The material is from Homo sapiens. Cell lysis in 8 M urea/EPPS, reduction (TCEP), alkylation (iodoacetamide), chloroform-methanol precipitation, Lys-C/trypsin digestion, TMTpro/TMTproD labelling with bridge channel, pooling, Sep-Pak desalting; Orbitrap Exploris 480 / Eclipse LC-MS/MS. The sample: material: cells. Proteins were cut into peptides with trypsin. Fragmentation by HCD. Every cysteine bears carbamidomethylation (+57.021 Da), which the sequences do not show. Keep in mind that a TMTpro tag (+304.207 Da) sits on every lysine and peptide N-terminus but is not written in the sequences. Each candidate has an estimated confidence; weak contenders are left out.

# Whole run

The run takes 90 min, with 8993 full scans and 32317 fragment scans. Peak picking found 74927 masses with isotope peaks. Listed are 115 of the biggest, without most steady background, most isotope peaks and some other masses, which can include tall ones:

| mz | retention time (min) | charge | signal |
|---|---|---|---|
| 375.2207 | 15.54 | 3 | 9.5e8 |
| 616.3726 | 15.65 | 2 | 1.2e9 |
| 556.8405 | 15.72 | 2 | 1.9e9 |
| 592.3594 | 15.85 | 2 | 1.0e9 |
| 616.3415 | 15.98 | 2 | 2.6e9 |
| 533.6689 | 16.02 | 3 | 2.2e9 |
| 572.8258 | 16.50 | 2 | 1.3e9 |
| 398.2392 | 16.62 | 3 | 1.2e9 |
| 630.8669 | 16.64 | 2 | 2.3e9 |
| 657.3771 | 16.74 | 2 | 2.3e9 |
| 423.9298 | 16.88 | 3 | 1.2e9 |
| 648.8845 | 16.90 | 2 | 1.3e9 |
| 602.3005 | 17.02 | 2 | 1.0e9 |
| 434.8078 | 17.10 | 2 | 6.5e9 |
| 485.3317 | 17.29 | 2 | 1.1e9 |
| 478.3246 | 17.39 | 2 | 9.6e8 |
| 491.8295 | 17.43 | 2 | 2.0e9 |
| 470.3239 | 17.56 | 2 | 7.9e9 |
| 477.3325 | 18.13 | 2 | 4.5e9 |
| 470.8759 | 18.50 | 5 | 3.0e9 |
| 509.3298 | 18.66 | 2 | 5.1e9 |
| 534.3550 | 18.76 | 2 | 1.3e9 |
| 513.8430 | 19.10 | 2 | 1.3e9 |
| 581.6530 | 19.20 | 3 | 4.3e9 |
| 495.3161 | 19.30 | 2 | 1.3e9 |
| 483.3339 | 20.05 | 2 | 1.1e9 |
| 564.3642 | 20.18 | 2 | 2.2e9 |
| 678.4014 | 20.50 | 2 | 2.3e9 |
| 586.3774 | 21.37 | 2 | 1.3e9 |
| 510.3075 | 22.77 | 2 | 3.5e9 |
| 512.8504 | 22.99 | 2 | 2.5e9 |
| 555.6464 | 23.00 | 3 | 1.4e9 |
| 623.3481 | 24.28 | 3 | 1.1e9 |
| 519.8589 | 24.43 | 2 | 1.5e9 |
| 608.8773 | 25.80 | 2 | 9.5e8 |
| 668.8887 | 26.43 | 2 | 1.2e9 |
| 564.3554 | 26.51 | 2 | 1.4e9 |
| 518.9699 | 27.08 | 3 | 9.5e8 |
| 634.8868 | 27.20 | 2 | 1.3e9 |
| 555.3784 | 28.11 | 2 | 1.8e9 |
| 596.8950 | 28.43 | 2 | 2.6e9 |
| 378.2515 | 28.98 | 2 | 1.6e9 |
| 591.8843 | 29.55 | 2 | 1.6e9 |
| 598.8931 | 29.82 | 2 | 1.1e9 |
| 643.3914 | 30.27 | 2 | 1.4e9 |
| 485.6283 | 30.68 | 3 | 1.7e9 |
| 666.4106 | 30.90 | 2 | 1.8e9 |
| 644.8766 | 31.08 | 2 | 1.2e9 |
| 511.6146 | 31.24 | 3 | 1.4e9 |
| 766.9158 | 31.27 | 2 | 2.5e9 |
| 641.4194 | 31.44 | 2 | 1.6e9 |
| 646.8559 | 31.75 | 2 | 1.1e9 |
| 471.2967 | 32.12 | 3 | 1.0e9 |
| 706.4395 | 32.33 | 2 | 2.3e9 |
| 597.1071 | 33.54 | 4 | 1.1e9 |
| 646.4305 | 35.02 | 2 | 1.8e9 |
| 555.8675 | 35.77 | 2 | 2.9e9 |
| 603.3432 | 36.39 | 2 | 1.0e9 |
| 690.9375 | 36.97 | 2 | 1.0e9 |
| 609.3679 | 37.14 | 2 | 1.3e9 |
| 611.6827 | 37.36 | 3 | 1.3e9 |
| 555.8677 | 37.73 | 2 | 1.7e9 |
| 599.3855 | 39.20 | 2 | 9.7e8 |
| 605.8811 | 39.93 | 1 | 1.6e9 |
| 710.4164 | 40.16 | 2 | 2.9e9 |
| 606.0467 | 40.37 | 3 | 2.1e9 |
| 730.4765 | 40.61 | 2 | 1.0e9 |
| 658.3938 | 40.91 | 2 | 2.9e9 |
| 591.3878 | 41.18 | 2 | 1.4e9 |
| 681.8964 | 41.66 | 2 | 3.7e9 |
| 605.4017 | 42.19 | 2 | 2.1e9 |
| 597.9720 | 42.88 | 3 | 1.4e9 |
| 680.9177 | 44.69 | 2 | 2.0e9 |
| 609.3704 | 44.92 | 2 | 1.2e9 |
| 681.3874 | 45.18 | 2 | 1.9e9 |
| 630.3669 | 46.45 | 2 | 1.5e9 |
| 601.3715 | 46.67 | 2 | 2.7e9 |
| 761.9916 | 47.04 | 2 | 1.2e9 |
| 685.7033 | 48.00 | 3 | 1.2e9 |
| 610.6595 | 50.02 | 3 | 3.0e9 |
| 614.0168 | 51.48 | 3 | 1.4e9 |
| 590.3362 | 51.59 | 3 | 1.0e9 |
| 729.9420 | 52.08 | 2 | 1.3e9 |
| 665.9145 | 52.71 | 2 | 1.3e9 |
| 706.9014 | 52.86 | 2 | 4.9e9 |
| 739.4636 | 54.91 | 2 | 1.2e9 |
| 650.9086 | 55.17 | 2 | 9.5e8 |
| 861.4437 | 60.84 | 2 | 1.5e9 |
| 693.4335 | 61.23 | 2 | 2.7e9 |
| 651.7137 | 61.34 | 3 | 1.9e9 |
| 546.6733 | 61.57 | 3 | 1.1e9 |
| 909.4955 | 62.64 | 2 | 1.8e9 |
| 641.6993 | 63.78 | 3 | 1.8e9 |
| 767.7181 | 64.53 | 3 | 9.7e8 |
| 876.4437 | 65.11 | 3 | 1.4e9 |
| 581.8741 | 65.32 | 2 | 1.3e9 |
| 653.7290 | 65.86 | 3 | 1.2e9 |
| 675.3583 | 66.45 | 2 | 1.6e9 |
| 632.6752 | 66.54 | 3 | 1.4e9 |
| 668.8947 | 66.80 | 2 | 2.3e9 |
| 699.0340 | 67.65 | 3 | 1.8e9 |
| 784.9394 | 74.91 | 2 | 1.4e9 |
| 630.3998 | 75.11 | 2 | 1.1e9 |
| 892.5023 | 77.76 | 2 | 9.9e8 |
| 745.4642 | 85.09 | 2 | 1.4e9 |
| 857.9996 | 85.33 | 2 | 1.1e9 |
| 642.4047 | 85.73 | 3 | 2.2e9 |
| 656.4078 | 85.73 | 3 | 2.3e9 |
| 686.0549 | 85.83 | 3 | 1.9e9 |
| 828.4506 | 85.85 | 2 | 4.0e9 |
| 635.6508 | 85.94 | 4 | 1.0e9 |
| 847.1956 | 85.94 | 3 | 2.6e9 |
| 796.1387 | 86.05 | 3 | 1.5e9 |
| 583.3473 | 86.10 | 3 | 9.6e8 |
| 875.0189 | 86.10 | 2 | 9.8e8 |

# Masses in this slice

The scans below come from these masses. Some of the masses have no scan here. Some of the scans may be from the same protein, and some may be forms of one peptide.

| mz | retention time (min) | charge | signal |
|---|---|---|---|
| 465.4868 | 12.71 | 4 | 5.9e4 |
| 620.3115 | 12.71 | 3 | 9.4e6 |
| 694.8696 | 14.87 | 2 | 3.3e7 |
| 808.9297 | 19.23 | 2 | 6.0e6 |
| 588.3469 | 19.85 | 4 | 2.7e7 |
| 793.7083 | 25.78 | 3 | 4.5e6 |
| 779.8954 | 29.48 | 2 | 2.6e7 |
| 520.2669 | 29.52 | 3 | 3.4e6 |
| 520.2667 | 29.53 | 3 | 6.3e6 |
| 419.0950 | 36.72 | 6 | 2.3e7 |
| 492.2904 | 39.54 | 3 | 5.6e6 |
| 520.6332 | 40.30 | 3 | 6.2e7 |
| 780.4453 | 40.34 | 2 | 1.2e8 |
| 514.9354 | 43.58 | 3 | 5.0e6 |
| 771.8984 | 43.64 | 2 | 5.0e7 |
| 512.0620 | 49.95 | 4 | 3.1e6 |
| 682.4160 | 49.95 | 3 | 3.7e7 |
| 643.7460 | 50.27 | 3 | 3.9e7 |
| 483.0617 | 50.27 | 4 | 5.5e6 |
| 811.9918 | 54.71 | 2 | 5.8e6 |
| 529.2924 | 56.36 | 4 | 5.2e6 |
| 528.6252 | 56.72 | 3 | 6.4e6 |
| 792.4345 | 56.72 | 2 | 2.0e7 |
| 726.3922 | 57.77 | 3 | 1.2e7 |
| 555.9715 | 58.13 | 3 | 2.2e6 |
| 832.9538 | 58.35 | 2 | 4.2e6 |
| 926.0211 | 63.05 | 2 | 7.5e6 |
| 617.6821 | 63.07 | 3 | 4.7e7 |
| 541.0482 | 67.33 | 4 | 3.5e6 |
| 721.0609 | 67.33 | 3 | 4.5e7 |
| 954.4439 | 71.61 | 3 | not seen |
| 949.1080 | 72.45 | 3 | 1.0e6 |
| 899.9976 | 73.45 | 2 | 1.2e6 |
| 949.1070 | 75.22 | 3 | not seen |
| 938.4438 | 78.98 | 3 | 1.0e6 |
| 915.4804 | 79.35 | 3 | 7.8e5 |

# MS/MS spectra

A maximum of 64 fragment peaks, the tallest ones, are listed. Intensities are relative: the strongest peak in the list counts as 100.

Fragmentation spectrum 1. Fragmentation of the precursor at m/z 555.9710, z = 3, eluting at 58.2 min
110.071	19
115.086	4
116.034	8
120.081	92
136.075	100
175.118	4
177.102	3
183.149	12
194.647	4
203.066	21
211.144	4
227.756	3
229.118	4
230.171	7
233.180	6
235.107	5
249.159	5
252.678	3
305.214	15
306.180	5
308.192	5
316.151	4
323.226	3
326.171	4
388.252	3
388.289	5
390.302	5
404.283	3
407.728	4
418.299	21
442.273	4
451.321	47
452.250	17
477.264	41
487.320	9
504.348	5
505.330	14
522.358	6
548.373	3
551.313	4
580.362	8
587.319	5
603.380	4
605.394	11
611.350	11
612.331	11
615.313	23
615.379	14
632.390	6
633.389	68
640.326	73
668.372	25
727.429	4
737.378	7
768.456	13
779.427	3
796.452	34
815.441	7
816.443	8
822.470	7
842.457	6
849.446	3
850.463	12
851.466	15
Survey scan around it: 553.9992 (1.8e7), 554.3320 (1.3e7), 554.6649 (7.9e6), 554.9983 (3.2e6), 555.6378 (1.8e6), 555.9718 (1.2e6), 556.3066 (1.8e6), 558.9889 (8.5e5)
Peaks accounted for: y1 = 451.321, y2 = 611.350, y2²⁺ = 306.180, y3 = 668.372, y4 = 815.441, b2 = 477.264, b3 = 640.326, b4 = 737.378, b5 = 850.463, a3 = 612.331, a5 = 822.470, PL-CO internal = 183.149, PL internal = 211.144, immonium F = 120.081, immonium Y = 136.075, tag ion = 305.214, y4 13C = 816.443, b5 13C = 851.466
Peptide: GDYPLFGCK with an M+1 precursor, probability 99%

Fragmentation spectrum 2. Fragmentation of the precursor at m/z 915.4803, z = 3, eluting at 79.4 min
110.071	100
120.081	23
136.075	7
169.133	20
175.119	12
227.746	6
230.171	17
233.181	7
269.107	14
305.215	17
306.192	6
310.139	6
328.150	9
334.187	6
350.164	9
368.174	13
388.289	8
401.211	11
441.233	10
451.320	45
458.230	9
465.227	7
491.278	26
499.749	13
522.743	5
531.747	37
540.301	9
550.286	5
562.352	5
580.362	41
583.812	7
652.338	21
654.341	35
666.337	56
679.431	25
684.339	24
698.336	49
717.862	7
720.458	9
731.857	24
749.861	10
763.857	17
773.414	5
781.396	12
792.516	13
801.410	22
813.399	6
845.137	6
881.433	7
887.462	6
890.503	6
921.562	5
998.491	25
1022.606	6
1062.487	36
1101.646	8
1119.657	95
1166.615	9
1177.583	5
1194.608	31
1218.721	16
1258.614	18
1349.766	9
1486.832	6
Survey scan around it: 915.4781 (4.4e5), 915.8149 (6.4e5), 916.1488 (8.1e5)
Peaks accounted for: y1 = 451.320, y2 = 580.362, y3 = 679.431, y4 = 792.516, y5 = 921.562, y6 = 1022.606, y7 = 1119.657, y8 = 1218.721, y9 = 1349.766, y10 = 1486.832, b2 = 491.278, b3 = 654.341, b4 = 801.410, b6 = 1062.487, b8 = 1258.614, b9²⁺ = 698.336, b10²⁺ = 763.857, b11²⁺ = 813.399, y2-H2O = 562.352, y7-H2O = 1101.646, b6-CH4SO = 998.491, b8-CH4SO = 1194.608, a4 = 773.414, HM internal = 269.107, PTE-H2O internal = 310.139, PTE internal = 328.150, PVH internal = 334.187, VHM internal = 368.174, PTEL internal = 441.233, PVHM internal = 465.227, PTELV internal = 540.301, immonium H = 110.071, immonium F = 120.081, immonium Y = 136.075, tag ion = 305.215
Peptide: ADYFNM[Oxidation]PVHMVPTELVEK, probability 99%

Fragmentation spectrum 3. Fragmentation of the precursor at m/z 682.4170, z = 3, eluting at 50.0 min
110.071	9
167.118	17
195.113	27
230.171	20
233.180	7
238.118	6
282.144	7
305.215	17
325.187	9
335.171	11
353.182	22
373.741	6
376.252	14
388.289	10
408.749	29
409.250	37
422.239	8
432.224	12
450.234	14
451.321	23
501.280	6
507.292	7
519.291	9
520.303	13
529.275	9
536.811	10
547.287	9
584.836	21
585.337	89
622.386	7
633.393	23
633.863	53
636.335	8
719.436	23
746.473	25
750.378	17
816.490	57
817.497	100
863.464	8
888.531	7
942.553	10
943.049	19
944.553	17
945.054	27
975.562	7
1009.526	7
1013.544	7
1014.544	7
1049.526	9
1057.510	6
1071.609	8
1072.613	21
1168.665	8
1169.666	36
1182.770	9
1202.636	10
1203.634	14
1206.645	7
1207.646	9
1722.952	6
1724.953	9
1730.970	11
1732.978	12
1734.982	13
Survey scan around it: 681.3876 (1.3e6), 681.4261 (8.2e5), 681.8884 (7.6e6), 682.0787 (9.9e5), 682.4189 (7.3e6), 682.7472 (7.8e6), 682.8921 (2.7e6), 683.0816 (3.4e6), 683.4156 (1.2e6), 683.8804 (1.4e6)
Peaks accounted for: y1 = 451.321, y5 = 1182.770, b1 = 376.252, b2 = 507.292, b3 = 636.335, b4 = 750.378, b5 = 863.464, b7 = 1049.526, tag ion = 305.215
Peptide: AMENIGELKK, probability 90%

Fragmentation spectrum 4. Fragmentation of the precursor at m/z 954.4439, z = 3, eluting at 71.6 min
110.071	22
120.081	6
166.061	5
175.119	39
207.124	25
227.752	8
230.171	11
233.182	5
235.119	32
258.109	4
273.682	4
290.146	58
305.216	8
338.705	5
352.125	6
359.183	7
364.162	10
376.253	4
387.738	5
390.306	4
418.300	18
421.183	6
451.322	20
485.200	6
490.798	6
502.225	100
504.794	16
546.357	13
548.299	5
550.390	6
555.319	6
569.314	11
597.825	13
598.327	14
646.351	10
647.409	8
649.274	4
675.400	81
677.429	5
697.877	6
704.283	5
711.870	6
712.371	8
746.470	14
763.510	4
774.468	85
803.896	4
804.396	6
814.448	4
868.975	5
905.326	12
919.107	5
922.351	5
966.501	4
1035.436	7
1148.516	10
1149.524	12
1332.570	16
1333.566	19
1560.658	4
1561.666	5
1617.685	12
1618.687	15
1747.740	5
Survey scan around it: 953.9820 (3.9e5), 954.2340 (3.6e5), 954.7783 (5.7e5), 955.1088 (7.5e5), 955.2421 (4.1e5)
Peaks accounted for: y1 = 175.119, y2 = 290.146, y4 = 502.225, y6 = 704.283, y7 = 922.351, y8 = 1035.436, y9 = 1148.516, b1 = 418.300, b2 = 546.357, b3 = 675.400, b4 = 774.468, b6²⁺ = 504.794, b7²⁺ = 569.314, b8²⁺ = 597.825, b9²⁺ = 646.351, y4-NH3 = 485.200, y7-NH3 = 905.326, a1 = 390.306, a3 = 647.409, a4 = 746.470, PH-CO internal = 207.124, PH internal = 235.119, QE internal = 258.109, PHE internal = 364.162, PHEG internal = 421.183, immonium H = 110.071, tag ion = 305.216, b8²⁺ 13C = 598.327, y9 13C = 1149.524
Peptide: LQEVPHEGPM[Oxidation]CDLLW[Dioxidation]SDPDDR, probability 90%

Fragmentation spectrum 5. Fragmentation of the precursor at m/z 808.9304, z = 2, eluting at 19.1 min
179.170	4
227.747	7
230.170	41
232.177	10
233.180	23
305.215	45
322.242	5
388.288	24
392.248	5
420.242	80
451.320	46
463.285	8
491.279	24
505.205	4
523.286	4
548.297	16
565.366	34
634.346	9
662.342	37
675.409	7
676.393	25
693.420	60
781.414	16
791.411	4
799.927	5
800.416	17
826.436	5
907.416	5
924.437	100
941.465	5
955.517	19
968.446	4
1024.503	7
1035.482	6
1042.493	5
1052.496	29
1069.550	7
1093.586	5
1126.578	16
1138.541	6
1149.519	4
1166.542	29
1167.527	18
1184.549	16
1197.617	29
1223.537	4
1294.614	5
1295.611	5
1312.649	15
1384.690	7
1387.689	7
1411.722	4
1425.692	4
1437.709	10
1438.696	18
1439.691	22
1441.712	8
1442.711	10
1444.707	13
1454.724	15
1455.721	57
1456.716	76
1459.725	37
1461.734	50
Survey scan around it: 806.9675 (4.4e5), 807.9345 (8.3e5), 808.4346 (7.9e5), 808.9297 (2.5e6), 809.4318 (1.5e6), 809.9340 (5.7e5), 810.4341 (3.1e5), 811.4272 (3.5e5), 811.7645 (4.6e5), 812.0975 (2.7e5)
Peaks accounted for: y1 = 451.320, y2 = 565.366, y3 = 693.420, y5 = 955.517, y6 = 1069.550, y7 = 1126.578, y8 = 1197.617, b1 = 420.242, b2 = 491.279, b3 = 548.297, b4 = 662.342, b6 = 924.437, b7 = 1052.496, b8 = 1166.542, y3-H2O = 675.409, y3-NH3 = 676.393, b6-NH3 = 907.416, b8-NH3 = 1149.519, a1 = 392.248, a2 = 463.285, a4 = 634.346, a7 = 1024.503, a8 = 1138.541, prec-H2O²⁺ = 799.927, prec-NH3²⁺ = 800.416, NFDQ internal = 505.205, tag ion = 305.215
Peptide: DAGNFDQNK, probability 99%

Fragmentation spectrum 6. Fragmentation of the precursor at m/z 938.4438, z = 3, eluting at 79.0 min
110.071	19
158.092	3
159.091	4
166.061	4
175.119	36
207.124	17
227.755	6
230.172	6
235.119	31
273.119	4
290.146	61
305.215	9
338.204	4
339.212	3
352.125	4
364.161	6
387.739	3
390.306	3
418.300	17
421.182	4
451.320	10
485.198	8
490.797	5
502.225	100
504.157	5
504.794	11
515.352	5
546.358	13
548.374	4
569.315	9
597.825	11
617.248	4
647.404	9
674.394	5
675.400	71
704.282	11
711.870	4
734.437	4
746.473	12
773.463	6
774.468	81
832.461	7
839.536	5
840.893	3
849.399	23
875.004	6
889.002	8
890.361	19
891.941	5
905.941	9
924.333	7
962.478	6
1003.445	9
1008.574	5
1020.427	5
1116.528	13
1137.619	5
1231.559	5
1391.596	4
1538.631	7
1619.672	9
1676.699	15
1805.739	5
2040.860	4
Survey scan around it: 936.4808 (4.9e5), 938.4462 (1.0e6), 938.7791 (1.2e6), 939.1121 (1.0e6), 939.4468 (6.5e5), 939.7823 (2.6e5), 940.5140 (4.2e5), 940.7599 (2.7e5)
Compared with scan 4, this peptide measures about 48.00 Da lighter. Recurring here: that scan's b4, b6²⁺, b7²⁺, b8²⁺, y1, y2, y4 and y6.
Peaks accounted for: y1 = 175.119, y2 = 290.146, y4 = 502.225, y5 = 617.248, y6 = 704.282, y7 = 890.361, y8 = 1003.445, y9 = 1116.528, y10 = 1231.559, y11 = 1391.596, y13 = 1619.672, y14 = 1676.699, y15 = 1805.739, y17²⁺ = 1020.427, b1 = 418.300, b2 = 546.358, b3 = 675.400, b4 = 774.468, b6 = 1008.574, b6²⁺ = 504.794, b7 = 1137.619, b7²⁺ = 569.315, b8²⁺ = 597.825, b10²⁺ = 711.870, b12²⁺ = 849.399, b13²⁺ = 905.941, b14²⁺ = 962.478, y1-NH3 = 158.092, y2-NH3 = 273.119, y4-NH3 = 485.198, b12-NH3²⁺ = 840.893, a1 = 390.306, a3 = 647.404, a4 = 746.473, PH-CO internal = 207.124, PH internal = 235.119, PHE internal = 364.161, PHEG internal = 421.182, PMCD internal = 504.157, immonium H = 110.071, immonium W = 159.091, tag ion = 305.215
Peptide: LQEVPHEGPMCDLLWSDPDDR, probability 99%

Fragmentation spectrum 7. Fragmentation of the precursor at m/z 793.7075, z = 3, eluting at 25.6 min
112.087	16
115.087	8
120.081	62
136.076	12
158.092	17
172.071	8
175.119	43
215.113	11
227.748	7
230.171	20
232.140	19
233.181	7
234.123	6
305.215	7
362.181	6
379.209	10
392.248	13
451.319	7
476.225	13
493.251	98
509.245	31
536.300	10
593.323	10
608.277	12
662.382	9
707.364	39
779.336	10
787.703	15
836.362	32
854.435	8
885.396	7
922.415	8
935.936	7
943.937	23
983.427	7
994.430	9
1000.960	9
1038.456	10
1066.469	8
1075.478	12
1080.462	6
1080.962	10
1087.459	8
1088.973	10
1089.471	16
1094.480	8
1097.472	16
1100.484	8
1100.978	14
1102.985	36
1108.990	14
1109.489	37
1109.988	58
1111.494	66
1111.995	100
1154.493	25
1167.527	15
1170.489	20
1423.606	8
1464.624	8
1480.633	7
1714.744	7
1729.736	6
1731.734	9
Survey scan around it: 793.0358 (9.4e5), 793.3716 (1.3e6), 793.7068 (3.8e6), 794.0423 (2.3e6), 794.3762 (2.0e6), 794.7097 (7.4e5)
Peaks accounted for: y1 = 175.119, y2 = 232.140, y3 = 379.209, y6 = 608.277, y9 = 779.336, y12 = 1097.472, y13 = 1154.493, b20²⁺ = 1000.960, b22²⁺ = 1102.985, y1-NH3 = 158.092, y2-NH3 = 215.113, y3-NH3 = 362.181, y4-H2O = 476.225, y12-NH3 = 1080.462, b22-NH3²⁺ = 1094.480, prec-H2O³⁺ = 787.703, GGG internal = 172.071, immonium R-NH3 = 112.087, immonium F = 120.081, tag ion = 305.215
Peptide: GGGSGNFMGRGGNFGGGGGN[Deamidated]FGR, probability 30%

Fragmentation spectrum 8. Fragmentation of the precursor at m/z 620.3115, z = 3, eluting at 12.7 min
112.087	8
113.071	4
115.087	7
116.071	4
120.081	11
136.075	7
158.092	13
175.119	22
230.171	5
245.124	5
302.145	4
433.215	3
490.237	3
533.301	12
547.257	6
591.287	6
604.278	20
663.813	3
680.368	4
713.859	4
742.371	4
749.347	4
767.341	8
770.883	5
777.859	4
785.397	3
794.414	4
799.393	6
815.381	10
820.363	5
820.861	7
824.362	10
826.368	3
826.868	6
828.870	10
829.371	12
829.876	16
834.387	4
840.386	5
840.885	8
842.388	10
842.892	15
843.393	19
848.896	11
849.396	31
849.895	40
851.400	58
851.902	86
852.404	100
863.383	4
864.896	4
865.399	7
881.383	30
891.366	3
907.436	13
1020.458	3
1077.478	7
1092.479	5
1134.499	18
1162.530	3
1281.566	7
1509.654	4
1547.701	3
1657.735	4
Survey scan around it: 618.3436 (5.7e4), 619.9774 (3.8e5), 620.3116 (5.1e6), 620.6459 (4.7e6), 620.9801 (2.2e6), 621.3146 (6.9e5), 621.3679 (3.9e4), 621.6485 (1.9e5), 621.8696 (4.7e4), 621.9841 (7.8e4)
Peaks accounted for: y1 = 175.119, y5 = 433.215, y6 = 490.237, y7 = 547.257, y8 = 604.278, y9 = 767.341, y10 = 824.362, y11 = 881.383, y15²⁺ = 663.813, y17²⁺ = 749.347, b3 = 533.301, b4 = 680.368, b6 = 794.414, b13²⁺ = 713.859, b14²⁺ = 742.371, b15²⁺ = 770.883, b16²⁺ = 799.393, y1-NH3 = 158.092, y2-NH3 = 245.124, y3-NH3 = 302.145, y11-H2O = 863.383, y14-NH3 = 1162.530, b17-NH3²⁺ = 834.387, immonium R-NH3 = 112.087, immonium F = 120.081, immonium Y = 136.075
Peptide: GGNFGGR[Dimethyl]GGYGGGGGGSR, probability 85%

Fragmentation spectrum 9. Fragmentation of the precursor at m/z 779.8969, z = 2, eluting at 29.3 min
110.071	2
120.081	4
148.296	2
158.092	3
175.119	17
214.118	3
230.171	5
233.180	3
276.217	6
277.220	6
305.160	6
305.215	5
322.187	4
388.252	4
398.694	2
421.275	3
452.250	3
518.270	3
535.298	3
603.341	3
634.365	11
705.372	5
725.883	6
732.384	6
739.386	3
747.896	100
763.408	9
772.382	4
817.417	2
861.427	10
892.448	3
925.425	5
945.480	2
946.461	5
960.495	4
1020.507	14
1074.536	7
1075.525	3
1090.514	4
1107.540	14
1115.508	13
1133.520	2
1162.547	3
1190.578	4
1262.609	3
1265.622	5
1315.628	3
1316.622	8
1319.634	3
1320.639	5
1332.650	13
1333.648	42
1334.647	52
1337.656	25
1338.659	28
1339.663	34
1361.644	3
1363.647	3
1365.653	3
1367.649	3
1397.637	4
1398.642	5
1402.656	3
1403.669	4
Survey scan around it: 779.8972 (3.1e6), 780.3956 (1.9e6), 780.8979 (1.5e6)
Peaks accounted for: y1 = 175.119, y2 = 322.187, y4 = 535.298, y5 = 634.365, y6 = 763.408, y7 = 892.448, y8 = 1020.507, y9 = 1107.540, b1 = 452.250, b5 = 925.425, y1-NH3 = 158.092, y2-NH3 = 305.160, y4-NH3 = 518.270, y9-NH3 = 1090.514, b3-CH4SO = 603.341, b4-CH4SO = 732.384, b5-CH4SO = 861.427, b6-CH4SO = 960.495, b7-CH4SO = 1074.536, b9-NH3 = 1367.649, prec-CH4SO²⁺ = 747.896, immonium F = 120.081, tag ion = 305.215
Peptide: M[Oxidation]SQEEVNVFR, probability 99%

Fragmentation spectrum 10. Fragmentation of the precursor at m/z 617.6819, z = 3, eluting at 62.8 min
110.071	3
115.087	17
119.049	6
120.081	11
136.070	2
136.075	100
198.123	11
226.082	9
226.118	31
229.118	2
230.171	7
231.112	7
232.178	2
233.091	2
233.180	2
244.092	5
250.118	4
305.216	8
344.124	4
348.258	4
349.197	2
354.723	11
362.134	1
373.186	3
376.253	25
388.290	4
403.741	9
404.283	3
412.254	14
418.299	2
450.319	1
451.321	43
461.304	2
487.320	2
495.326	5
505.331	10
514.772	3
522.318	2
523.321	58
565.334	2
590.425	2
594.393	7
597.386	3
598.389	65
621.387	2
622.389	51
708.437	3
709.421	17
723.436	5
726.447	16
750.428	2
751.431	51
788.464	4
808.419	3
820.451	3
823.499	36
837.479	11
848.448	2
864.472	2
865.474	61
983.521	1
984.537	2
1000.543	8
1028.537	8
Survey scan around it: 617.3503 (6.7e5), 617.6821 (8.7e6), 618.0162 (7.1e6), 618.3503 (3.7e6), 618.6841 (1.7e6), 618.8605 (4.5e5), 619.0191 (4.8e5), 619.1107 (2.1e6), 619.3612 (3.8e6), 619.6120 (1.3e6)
Peaks accounted for: y1 = 451.321, y2 = 598.389, y3 = 726.447, y4 = 823.499, y4²⁺ = 412.254, b1 = 376.253, b2 = 523.321, b3 = 622.389, b4 = 751.431, b5 = 865.474, b6 = 1028.537, y3-H2O = 708.437, y3-NH3 = 709.421, y4-NH3²⁺ = 403.741, b5-NH3 = 848.448, a1 = 348.258, a2 = 495.326, a3 = 594.393, a4 = 723.436, a5 = 837.479, a6 = 1000.543, PQ-CO internal = 198.123, EN-H2O internal = 226.082, PQ internal = 226.118, VE internal = 229.118, EN internal = 244.092, PQF internal = 373.186, immonium F = 120.081, immonium Y = 136.075, tag ion = 305.216
Peptide: AFVENYPQFK, probability 99%

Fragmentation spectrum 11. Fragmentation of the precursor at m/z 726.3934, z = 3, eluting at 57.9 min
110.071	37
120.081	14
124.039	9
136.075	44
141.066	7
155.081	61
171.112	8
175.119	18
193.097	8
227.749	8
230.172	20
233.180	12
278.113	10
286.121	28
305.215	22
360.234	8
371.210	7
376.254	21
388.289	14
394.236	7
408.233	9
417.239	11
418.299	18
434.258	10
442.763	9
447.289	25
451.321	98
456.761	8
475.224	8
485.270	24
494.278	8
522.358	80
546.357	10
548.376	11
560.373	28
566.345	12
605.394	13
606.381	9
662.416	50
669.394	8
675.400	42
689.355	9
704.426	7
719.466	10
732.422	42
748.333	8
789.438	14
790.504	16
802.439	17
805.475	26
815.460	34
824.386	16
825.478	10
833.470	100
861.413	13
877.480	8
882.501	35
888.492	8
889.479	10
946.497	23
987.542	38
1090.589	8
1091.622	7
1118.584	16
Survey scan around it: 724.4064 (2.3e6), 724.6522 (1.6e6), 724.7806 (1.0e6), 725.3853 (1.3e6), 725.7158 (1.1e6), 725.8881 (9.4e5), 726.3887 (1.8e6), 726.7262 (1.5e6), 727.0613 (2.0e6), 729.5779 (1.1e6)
Peaks accounted for: y1 = 451.321, y2 = 522.358, y3 = 669.394, y5 = 889.479, y6 = 946.497, b1 = 376.254, b2 = 447.289, b3 = 560.373, b4 = 675.400, b5 = 732.422, b6 = 833.470, b8 = 987.542, b9 = 1118.584, y3-CH4SO = 605.394, y4-CH4SO = 662.416, y5-CH4SO = 825.478, y6-CH4SO = 882.501, b6-H2O = 815.460, a5 = 704.426, a6 = 805.475, a9 = 1090.589, PG internal = 155.081, IG internal = 171.112, GYG internal = 278.113, PGM internal = 286.121, immonium Y = 136.075, tag ion = 305.215
Peptide: AALDGTPGMIGYGM[Oxidation]AK, probability 99%

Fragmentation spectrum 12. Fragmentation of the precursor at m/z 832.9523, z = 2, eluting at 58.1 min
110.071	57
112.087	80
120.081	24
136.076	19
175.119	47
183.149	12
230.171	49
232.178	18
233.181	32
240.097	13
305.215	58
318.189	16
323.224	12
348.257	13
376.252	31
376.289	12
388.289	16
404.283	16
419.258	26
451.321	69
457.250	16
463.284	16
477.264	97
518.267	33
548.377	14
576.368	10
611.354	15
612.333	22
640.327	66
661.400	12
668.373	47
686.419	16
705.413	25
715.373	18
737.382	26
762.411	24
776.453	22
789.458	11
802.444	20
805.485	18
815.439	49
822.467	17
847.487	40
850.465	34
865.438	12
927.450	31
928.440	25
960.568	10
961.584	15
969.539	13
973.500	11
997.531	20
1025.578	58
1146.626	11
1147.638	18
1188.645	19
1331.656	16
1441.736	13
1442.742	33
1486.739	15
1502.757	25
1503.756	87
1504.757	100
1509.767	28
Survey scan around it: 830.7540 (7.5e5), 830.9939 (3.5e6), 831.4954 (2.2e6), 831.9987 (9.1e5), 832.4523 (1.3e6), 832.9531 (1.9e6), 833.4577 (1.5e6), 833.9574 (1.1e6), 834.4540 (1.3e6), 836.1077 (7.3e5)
Peaks accounted for: y1 = 451.321, y2 = 611.354, y3 = 668.373, y4 = 815.439, y6 = 1025.578, y7 = 1188.645, b2 = 477.264, b3 = 640.327, b4 = 737.382, b5 = 850.465, b6 = 997.531, a3 = 612.333, a5 = 822.467, a6 = 969.539, immonium F = 120.081, immonium Y = 136.076, tag ion = 305.215
Peptide: GDYPLFGCK, probability 99%

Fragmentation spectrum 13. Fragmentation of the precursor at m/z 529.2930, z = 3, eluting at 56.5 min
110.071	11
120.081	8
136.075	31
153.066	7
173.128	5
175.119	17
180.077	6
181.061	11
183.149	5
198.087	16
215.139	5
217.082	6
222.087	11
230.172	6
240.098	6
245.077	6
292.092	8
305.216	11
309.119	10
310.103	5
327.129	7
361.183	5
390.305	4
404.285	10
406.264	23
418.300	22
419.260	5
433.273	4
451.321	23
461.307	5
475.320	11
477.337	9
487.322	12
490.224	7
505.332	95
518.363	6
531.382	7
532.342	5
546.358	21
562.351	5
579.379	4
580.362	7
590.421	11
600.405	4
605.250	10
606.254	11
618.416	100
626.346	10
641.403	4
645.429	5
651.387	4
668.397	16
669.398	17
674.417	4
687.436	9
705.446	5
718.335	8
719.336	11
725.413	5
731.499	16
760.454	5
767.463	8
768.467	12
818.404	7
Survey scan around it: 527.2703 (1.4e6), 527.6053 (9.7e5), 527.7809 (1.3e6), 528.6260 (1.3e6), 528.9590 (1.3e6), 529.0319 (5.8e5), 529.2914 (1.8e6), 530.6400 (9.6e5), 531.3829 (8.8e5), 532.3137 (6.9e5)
Peaks accounted for: y1 = 175.119, y3 = 361.183, y4 = 490.224, y5 = 605.250, y6 = 718.335, b1 = 404.285, b2 = 505.332, b3 = 668.397, b4 = 767.463, b2-H2O = 487.322, a2 = 477.337, immonium Y = 136.075, tag ion = 305.216, y5 13C = 606.254, b3 13C = 669.398, y6 13C = 719.336, b4 13C = 768.467
Peptide: VTYVVLDEADR with an M+2 precursor, probability 99%

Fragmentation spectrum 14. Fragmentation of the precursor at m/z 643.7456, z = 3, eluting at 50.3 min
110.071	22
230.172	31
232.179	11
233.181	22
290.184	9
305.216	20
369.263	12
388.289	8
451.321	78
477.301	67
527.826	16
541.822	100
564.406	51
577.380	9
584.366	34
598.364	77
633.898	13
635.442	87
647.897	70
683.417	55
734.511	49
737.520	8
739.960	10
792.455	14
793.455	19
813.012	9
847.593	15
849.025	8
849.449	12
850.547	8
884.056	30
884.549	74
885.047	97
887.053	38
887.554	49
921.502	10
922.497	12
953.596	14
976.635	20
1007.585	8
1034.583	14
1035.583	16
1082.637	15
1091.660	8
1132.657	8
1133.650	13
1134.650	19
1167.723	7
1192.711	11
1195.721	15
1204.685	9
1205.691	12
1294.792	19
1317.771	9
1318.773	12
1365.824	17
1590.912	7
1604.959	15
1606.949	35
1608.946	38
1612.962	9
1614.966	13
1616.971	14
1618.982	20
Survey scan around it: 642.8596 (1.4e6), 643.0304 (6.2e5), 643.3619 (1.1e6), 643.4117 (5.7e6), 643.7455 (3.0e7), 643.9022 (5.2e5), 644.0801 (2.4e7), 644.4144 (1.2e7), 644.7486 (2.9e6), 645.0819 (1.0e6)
Peaks accounted for: y1 = 451.321, y2 = 564.406, y3 = 635.442, y4 = 734.511, y5 = 847.593, y6 = 976.635, y7 = 1091.660, y8 = 1192.711, b1 = 737.520, b1²⁺ = 369.263, b3 = 953.596, b3²⁺ = 477.301, b4 = 1082.637, b4²⁺ = 541.822, b5 = 1195.721, b5²⁺ = 598.364, b6 = 1294.792, b6²⁺ = 647.897, b7 = 1365.824, b7²⁺ = 683.417, b8²⁺ = 739.960, a5 = 1167.723, tag ion = 305.216
Peptide: KTDEIVALK, probability 99%

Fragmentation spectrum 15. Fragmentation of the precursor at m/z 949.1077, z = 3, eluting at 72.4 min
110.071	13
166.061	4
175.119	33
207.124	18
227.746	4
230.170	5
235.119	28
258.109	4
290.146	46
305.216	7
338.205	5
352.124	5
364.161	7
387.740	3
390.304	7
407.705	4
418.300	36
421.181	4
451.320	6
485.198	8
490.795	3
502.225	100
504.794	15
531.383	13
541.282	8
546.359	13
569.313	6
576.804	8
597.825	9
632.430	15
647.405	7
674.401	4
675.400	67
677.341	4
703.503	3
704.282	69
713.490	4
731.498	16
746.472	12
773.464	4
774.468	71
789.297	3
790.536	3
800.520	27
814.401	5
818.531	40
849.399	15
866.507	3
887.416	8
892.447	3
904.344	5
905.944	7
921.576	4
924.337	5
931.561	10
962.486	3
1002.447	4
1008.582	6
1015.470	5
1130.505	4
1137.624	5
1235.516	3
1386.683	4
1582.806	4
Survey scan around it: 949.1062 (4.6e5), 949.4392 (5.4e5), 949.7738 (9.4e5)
Against scan 4, this peptide measures about 16.01 Da lighter. The peaks in common include scan 4's b4, b6²⁺, b7²⁺, b8²⁺, y1, y2, y4 and y6.
Peaks accounted for: y1 = 175.119, y2 = 290.146, y4 = 502.225, y6 = 704.282, b1 = 418.300, b2 = 546.359, b3 = 675.400, b4 = 774.468, b6 = 1008.582, b6²⁺ = 504.794, b7 = 1137.624, b7²⁺ = 569.313, b8²⁺ = 597.825, b12²⁺ = 849.399, b13²⁺ = 905.944, b14²⁺ = 962.486, y4-NH3 = 485.198, y7-H2O = 904.344, y9-H2O = 1130.505, a1 = 390.304, a3 = 647.405, a4 = 746.472, PH-CO internal = 207.124, PH internal = 235.119, QE internal = 258.109, PHE internal = 364.161, PHEG internal = 421.181, immonium H = 110.071, tag ion = 305.216
Peptide: LQEVPHEGPMCDLLW[Dioxidation]SDPDDR, probability 90%

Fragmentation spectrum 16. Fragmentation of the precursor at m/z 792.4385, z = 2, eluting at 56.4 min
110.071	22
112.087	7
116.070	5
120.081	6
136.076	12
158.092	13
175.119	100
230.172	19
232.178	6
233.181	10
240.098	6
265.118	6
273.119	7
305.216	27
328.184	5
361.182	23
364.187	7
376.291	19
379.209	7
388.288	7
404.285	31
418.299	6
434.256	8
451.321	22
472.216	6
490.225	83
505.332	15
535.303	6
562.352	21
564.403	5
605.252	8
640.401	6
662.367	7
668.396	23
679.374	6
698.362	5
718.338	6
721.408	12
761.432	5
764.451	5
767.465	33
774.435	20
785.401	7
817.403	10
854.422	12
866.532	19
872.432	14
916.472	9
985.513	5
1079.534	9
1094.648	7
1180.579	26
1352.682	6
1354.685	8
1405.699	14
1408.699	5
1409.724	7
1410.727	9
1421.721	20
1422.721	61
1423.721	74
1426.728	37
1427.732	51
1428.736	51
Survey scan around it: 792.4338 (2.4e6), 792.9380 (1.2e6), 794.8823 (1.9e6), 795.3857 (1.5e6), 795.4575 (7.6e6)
Peaks accounted for: y1 = 175.119, y3 = 361.182, y4 = 490.225, y5 = 605.252, y6 = 718.338, y7 = 817.403, y8 = 916.472, y9 = 1079.534, y10 = 1180.579, b1 = 404.285, b2 = 505.332, b3 = 668.396, b4 = 767.465, b5 = 866.532, b7 = 1094.648, y1-NH3 = 158.092, y2-NH3 = 273.119, y4-H2O = 472.216, a1 = 376.291, a3 = 640.401, TY internal = 265.118, VLD internal = 328.184, TYV internal = 364.187, immonium R-NH3 = 112.087, immonium Y = 136.076, tag ion = 305.216
Peptide: VTYVVLDEADR, probability 90%

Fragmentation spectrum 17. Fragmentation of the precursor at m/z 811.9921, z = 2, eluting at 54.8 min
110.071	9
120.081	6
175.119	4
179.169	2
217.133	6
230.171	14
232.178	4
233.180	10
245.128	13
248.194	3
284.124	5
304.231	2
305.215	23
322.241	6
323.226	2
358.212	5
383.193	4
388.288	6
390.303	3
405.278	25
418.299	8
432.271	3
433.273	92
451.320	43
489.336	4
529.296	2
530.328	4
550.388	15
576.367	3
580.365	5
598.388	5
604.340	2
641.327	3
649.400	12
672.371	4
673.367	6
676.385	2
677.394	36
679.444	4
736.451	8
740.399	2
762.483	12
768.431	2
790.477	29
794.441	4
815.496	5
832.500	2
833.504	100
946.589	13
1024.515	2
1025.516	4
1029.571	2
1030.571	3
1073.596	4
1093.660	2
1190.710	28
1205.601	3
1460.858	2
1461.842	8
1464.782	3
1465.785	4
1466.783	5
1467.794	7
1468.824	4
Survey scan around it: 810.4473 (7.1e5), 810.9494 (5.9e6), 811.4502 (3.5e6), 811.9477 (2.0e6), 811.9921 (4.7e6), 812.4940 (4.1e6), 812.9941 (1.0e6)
Peaks accounted for: y1 = 451.320, y2 = 550.388, y4 = 736.451, y5 = 833.504, y6 = 946.589, y7 = 1093.660, y8 = 1190.710, b1 = 433.273, b2 = 530.328, b3 = 677.394, b4 = 790.477, b7 = 1073.596, y5-H2O = 815.496, a1 = 405.278, a3 = 649.400, a4 = 762.483, PF-CO internal = 217.133, PF internal = 245.128, PGE internal = 284.124, PFL internal = 358.212, PGEV internal = 383.193, PFLPGE internal = 641.327, immonium F = 120.081, tag ion = 305.215
Peptide: QPFLPGEVK, probability 99%

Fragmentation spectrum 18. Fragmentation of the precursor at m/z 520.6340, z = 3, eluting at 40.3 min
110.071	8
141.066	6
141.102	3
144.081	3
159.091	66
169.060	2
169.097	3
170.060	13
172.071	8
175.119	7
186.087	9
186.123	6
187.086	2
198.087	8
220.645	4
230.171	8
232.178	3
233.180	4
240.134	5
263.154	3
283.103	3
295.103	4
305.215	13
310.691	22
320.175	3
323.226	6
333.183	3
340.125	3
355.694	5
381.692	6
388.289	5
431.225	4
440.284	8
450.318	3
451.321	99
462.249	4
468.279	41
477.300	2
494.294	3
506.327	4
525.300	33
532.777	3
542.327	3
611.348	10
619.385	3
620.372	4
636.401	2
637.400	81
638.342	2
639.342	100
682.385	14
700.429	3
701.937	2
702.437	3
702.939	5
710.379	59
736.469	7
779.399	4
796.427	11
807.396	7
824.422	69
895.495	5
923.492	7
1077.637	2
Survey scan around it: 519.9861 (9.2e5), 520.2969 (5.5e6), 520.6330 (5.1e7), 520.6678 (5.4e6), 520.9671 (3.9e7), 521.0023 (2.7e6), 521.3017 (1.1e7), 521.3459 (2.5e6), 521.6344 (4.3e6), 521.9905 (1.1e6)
Peaks accounted for: y1 = 451.321, y2 = 637.400, y3 = 736.469, b1 = 468.279, b2 = 525.300, b3 = 639.342, b4 = 710.379, b5 = 824.422, b6 = 923.492, y2-H2O = 619.385, y2-NH3 = 620.372, y2-NH3²⁺ = 310.691, b5-NH3 = 807.396, a1 = 440.284, a3 = 611.348, a4 = 682.385, a5 = 796.427, a6 = 895.495, GN internal = 172.071, NA internal = 186.087, immonium W = 159.091, tag ion = 305.215
Peptide: YGNANVWK, probability 99%

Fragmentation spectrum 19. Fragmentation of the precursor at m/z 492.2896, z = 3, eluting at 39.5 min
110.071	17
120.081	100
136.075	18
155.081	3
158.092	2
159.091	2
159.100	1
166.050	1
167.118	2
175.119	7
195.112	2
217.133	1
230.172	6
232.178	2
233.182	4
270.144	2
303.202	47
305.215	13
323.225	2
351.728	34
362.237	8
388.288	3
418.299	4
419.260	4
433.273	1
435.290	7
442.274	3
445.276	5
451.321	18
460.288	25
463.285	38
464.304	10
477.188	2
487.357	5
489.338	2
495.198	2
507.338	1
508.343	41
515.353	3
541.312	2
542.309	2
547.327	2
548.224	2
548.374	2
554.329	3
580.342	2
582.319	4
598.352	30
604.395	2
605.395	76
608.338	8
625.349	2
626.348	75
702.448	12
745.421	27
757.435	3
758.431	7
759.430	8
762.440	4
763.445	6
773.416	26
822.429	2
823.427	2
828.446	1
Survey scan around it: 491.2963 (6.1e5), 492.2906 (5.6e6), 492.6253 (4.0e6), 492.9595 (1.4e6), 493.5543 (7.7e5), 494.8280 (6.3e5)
Peaks accounted for: y1 = 451.321, y2 = 508.343, y3 = 605.395, y3²⁺ = 303.202, y4 = 702.448, y4²⁺ = 351.728, b1 = 362.237, b2 = 463.285, b3 = 626.348, b4 = 773.416, b2-H2O = 445.276, b3-H2O = 608.338, a2 = 435.290, a3 = 598.352, a4 = 745.421, PG internal = 155.081, PP-CO internal = 167.118, PP internal = 195.112, immonium F = 120.081, immonium Y = 136.075, tag ion = 305.215
Peptide: GTYFPPGK, probability 99%

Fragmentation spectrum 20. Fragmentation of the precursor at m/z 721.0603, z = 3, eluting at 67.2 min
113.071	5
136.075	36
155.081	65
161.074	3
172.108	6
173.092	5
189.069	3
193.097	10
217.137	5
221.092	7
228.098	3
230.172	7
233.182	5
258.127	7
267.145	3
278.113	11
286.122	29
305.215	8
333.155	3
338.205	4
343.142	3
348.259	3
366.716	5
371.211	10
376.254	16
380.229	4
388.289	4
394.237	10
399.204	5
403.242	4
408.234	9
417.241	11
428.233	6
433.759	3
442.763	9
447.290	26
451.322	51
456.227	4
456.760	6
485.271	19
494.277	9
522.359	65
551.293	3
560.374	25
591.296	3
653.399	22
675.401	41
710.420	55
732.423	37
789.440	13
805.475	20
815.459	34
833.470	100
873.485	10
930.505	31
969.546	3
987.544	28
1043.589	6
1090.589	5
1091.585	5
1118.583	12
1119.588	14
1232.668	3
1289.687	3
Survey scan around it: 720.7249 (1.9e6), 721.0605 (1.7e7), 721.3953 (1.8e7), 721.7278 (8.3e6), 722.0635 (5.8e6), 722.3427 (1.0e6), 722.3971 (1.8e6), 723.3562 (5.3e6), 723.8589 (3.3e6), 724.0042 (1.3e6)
Compared with scan 11, the neutral mass is about 16.00 Da lighter. The peaks in common include scan 11's b3, b4, b5, b6, b8, b9, y1 and y2. Shifted by that mass: scan 11's y3 to 653.399, y5 to 873.485.
Peaks accounted for: y1 = 451.322, y2 = 522.359, y3 = 653.399, y4 = 710.420, y5 = 873.485, y7 = 1043.589, b1 = 376.254, b2 = 447.290, b3 = 560.374, b4 = 675.401, b5 = 732.423, b6 = 833.470, b8 = 987.544, b9 = 1118.583, b6-H2O = 815.459, a1 = 348.259, a6 = 805.475, a9 = 1090.589, PG internal = 155.081, GM-CO internal = 161.074, GM internal = 189.069, GY-CO internal = 193.097, GY internal = 221.092, GYG internal = 278.113, PGM internal = 286.122, PGMI internal = 399.204, PGMIG internal = 456.227, immonium Y = 136.075, tag ion = 305.215, a9 13C = 1091.585, b9 13C = 1119.588
Peptide: AALDGTPGMIGYGMAK, probability 99%

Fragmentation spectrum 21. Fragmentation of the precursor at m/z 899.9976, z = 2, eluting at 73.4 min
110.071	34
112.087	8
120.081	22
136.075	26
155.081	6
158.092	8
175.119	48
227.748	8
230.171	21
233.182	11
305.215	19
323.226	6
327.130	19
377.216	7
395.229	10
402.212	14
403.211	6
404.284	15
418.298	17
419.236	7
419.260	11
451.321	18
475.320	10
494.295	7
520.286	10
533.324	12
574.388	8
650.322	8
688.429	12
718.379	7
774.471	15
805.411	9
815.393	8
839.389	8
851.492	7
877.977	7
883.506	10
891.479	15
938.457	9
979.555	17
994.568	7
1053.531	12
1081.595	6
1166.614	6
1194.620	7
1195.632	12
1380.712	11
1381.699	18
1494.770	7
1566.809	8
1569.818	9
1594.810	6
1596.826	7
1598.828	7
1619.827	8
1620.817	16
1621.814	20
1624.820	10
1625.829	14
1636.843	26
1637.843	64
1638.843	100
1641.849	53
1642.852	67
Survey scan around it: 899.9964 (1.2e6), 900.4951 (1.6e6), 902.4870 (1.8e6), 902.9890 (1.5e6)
Peaks accounted for: y1 = 175.119, y3 = 419.236, y4 = 520.286, y8 = 994.568, y9 = 1081.595, y10 = 1195.632, y12 = 1380.712, b1 = 419.260, b4 = 718.379, b5 = 805.411, b7 = 1053.531, b8 = 1166.614, y1-NH3 = 158.092, y3-NH3 = 402.212, prec-NH3²⁺ = 891.479, immonium R-NH3 = 112.087, immonium F = 120.081, tag ion = 305.215
Peptide: NANNSFTIITPFR, probability 90%

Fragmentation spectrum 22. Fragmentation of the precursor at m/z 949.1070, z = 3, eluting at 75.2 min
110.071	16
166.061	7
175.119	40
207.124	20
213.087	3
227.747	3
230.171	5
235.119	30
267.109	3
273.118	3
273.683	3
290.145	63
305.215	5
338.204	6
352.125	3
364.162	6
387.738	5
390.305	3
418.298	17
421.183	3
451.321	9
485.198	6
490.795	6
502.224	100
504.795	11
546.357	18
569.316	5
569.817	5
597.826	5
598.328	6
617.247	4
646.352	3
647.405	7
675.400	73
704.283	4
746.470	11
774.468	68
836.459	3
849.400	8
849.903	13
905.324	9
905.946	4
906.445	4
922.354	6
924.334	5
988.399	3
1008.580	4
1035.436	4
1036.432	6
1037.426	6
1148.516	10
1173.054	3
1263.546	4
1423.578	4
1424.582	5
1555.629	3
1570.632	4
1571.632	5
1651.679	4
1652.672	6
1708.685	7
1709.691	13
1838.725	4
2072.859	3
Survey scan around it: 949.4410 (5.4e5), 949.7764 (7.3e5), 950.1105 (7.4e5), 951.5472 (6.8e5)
Same precursor as scan 15, but 3 min later. The peaks in common include scan 15's b7²⁺, b8²⁺, b12²⁺, b13²⁺, y1, y2, y4 and y6.
Peaks accounted for: y1 = 175.119, y2 = 290.145, y4 = 502.224, y5 = 617.247, y6 = 704.283, y7 = 922.354, y8 = 1035.436, y9 = 1148.516, y10 = 1263.546, y11 = 1423.578, y13 = 1651.679, y14 = 1708.685, y17²⁺ = 1036.432, b1 = 418.298, b2 = 546.357, b3 = 675.400, b4 = 774.468, b6 = 1008.580, b6²⁺ = 504.795, b7²⁺ = 569.316, b8²⁺ = 597.826, b9²⁺ = 646.352, b12²⁺ = 849.400, b13²⁺ = 905.946, y2-NH3 = 273.118, y4-NH3 = 485.198, y7-NH3 = 905.324, a1 = 390.305, a3 = 647.405, a4 = 746.470, PH-CO internal = 207.124, DP internal = 213.087, PH internal = 235.119, HE internal = 267.109, PHE internal = 364.162, PHEG internal = 421.183, immonium H = 110.071, tag ion = 305.215, b7²⁺ 13C = 569.817, b8²⁺ 13C = 598.328, b12²⁺ 13C = 849.903, b13²⁺ 13C = 906.445, y11 13C = 1424.582, y13 13C = 1652.672, y14 13C = 1709.691
Peptide: LQEVPHEGPMCDLLW[Dioxidation]SDPDDR, probability 90%

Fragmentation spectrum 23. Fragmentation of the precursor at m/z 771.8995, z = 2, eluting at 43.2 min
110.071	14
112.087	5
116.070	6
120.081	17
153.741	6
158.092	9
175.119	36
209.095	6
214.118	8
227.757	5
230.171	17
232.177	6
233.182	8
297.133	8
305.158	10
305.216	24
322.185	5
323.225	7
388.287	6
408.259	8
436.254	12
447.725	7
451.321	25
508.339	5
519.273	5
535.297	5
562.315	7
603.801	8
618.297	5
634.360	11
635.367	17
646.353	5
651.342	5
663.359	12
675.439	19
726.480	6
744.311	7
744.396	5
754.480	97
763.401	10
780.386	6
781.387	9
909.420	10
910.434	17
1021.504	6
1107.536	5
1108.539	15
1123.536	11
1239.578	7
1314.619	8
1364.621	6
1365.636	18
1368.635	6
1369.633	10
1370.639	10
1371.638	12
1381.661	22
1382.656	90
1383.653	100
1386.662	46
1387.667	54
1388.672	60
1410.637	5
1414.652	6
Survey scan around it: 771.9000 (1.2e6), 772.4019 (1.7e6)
Against scan 9, the neutral mass is about 15.99 Da lighter. The peaks in common include that scan's y1, y2, y4, y5, y6 and y9. Shifted by that mass: scan 9's b1 to 436.254, b5 to 909.420.
Peaks accounted for: y1 = 175.119, y2 = 322.185, y4 = 535.297, y5 = 634.360, y6 = 763.401, y9 = 1107.536, b1 = 436.254, b3 = 651.342, b4 = 780.386, b5 = 909.420, y1-NH3 = 158.092, y2-NH3 = 305.158, a1 = 408.259, immonium R-NH3 = 112.087, immonium F = 120.081
Peptide: MSQEEVNVFR, probability 90%

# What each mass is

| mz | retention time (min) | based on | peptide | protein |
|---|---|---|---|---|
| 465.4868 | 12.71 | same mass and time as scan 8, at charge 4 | GGNFGGR[Dimethyl]GGYGGGGGGSR | HNRNPA3 |
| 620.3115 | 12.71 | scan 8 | GGNFGGR[Dimethyl]GGYGGGGGGSR | HNRNPA3 |
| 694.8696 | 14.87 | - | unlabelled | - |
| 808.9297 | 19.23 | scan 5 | DAGNFDQNK | DDX46 |
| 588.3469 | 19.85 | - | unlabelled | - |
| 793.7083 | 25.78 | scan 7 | GGGSGNFMGRGGNFGGGGGN[Deamidated]FGR (only a guess) | HNRNPA3, if the peptide is right |
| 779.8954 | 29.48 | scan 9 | M[Oxidation]SQEEVNVFR | DDX46 |
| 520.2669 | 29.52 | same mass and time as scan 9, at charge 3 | M[Oxidation]SQEEVNVFR | DDX46 |
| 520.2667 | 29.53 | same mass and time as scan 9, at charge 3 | M[Oxidation]SQEEVNVFR | DDX46 |
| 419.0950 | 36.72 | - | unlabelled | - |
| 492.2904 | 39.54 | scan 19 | GTYFPPGK | DDX46 |
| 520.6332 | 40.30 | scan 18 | YGNANVWK | PPP2CA (or a close relative) |
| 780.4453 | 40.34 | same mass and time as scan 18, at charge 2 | YGNANVWK | PPP2CA (or a close relative) |
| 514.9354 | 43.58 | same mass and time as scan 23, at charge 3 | MSQEEVNVFR | DDX46 |
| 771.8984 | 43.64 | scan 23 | MSQEEVNVFR | DDX46 |
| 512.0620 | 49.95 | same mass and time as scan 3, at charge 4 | AMENIGELKK | DDX46 |
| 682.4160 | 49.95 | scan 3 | AMENIGELKK | DDX46 |
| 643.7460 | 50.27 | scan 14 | KTDEIVALK | CDK11A (or a close relative) |
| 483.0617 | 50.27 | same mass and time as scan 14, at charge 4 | KTDEIVALK | CDK11A (or a close relative) |
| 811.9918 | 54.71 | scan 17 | QPFLPGEVK | CDK11A (or a close relative) |
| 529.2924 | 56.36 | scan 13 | VTYVVLDEADR with an M+2 precursor | DDX46 |
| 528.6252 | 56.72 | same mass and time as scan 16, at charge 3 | VTYVVLDEADR | DDX46 |
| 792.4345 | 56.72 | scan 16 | VTYVVLDEADR | DDX46 |
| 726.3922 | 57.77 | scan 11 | AALDGTPGMIGYGM[Oxidation]AK | QDPR |
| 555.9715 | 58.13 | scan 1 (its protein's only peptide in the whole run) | GDYPLFGCK with an M+1 precursor | RNMT (rests on one peptide) |
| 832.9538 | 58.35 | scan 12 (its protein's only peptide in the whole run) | GDYPLFGCK | RNMT (rests on one peptide) |
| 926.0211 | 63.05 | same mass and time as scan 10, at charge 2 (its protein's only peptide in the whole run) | AFVENYPQFK | VPS45 (rests on one peptide) |
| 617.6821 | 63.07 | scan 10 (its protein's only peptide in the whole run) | AFVENYPQFK | VPS45 (rests on one peptide) |
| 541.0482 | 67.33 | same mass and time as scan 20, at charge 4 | AALDGTPGMIGYGMAK | QDPR |
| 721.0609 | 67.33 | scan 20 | AALDGTPGMIGYGMAK | QDPR |
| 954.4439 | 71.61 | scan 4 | LQEVPHEGPM[Oxidation]CDLLW[Dioxidation]SDPDDR | PPP2CA (or a close relative) |
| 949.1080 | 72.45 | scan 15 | LQEVPHEGPMCDLLW[Dioxidation]SDPDDR | PPP2CA (or a close relative) |
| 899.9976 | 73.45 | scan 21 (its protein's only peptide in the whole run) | NANNSFTIITPFR | DGKH (rests on one peptide) |
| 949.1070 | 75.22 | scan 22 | LQEVPHEGPMCDLLW[Dioxidation]SDPDDR | PPP2CA (or a close relative) |
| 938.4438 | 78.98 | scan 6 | LQEVPHEGPMCDLLWSDPDDR | PPP2CA (or a close relative) |
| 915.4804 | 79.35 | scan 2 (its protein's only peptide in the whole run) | ADYFNM[Oxidation]PVHMVPTELVEK | KDM5C (rests on one peptide) |

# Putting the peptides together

- Scans 3, 5, 9, 13, 16, 19 and 23: 5 peptides of Probable ATP-dependent RNA helicase DDX46 (DDX46, Q7L014). These scans cover residues 147-155, 178-187, 345-354, 523-533 and 970-977 of its 1031 residues.
- Scans 4, 6, 15, 18 and 22: 2 peptides of Serine/threonine-protein phosphatase 2A catalytic subunit alpha isoform (PPP2CA, P67775). These scans cover residues 137-144 and 186-206 of its 309 residues. Each could also come from a close relative.
- Scans 14 and 17: 2 peptides of Cyclin-dependent kinase 11A (CDK11A, Q9UQ88). These scans cover residues 447-455 and 520-528 of its 783 residues. Each could also come from a close relative.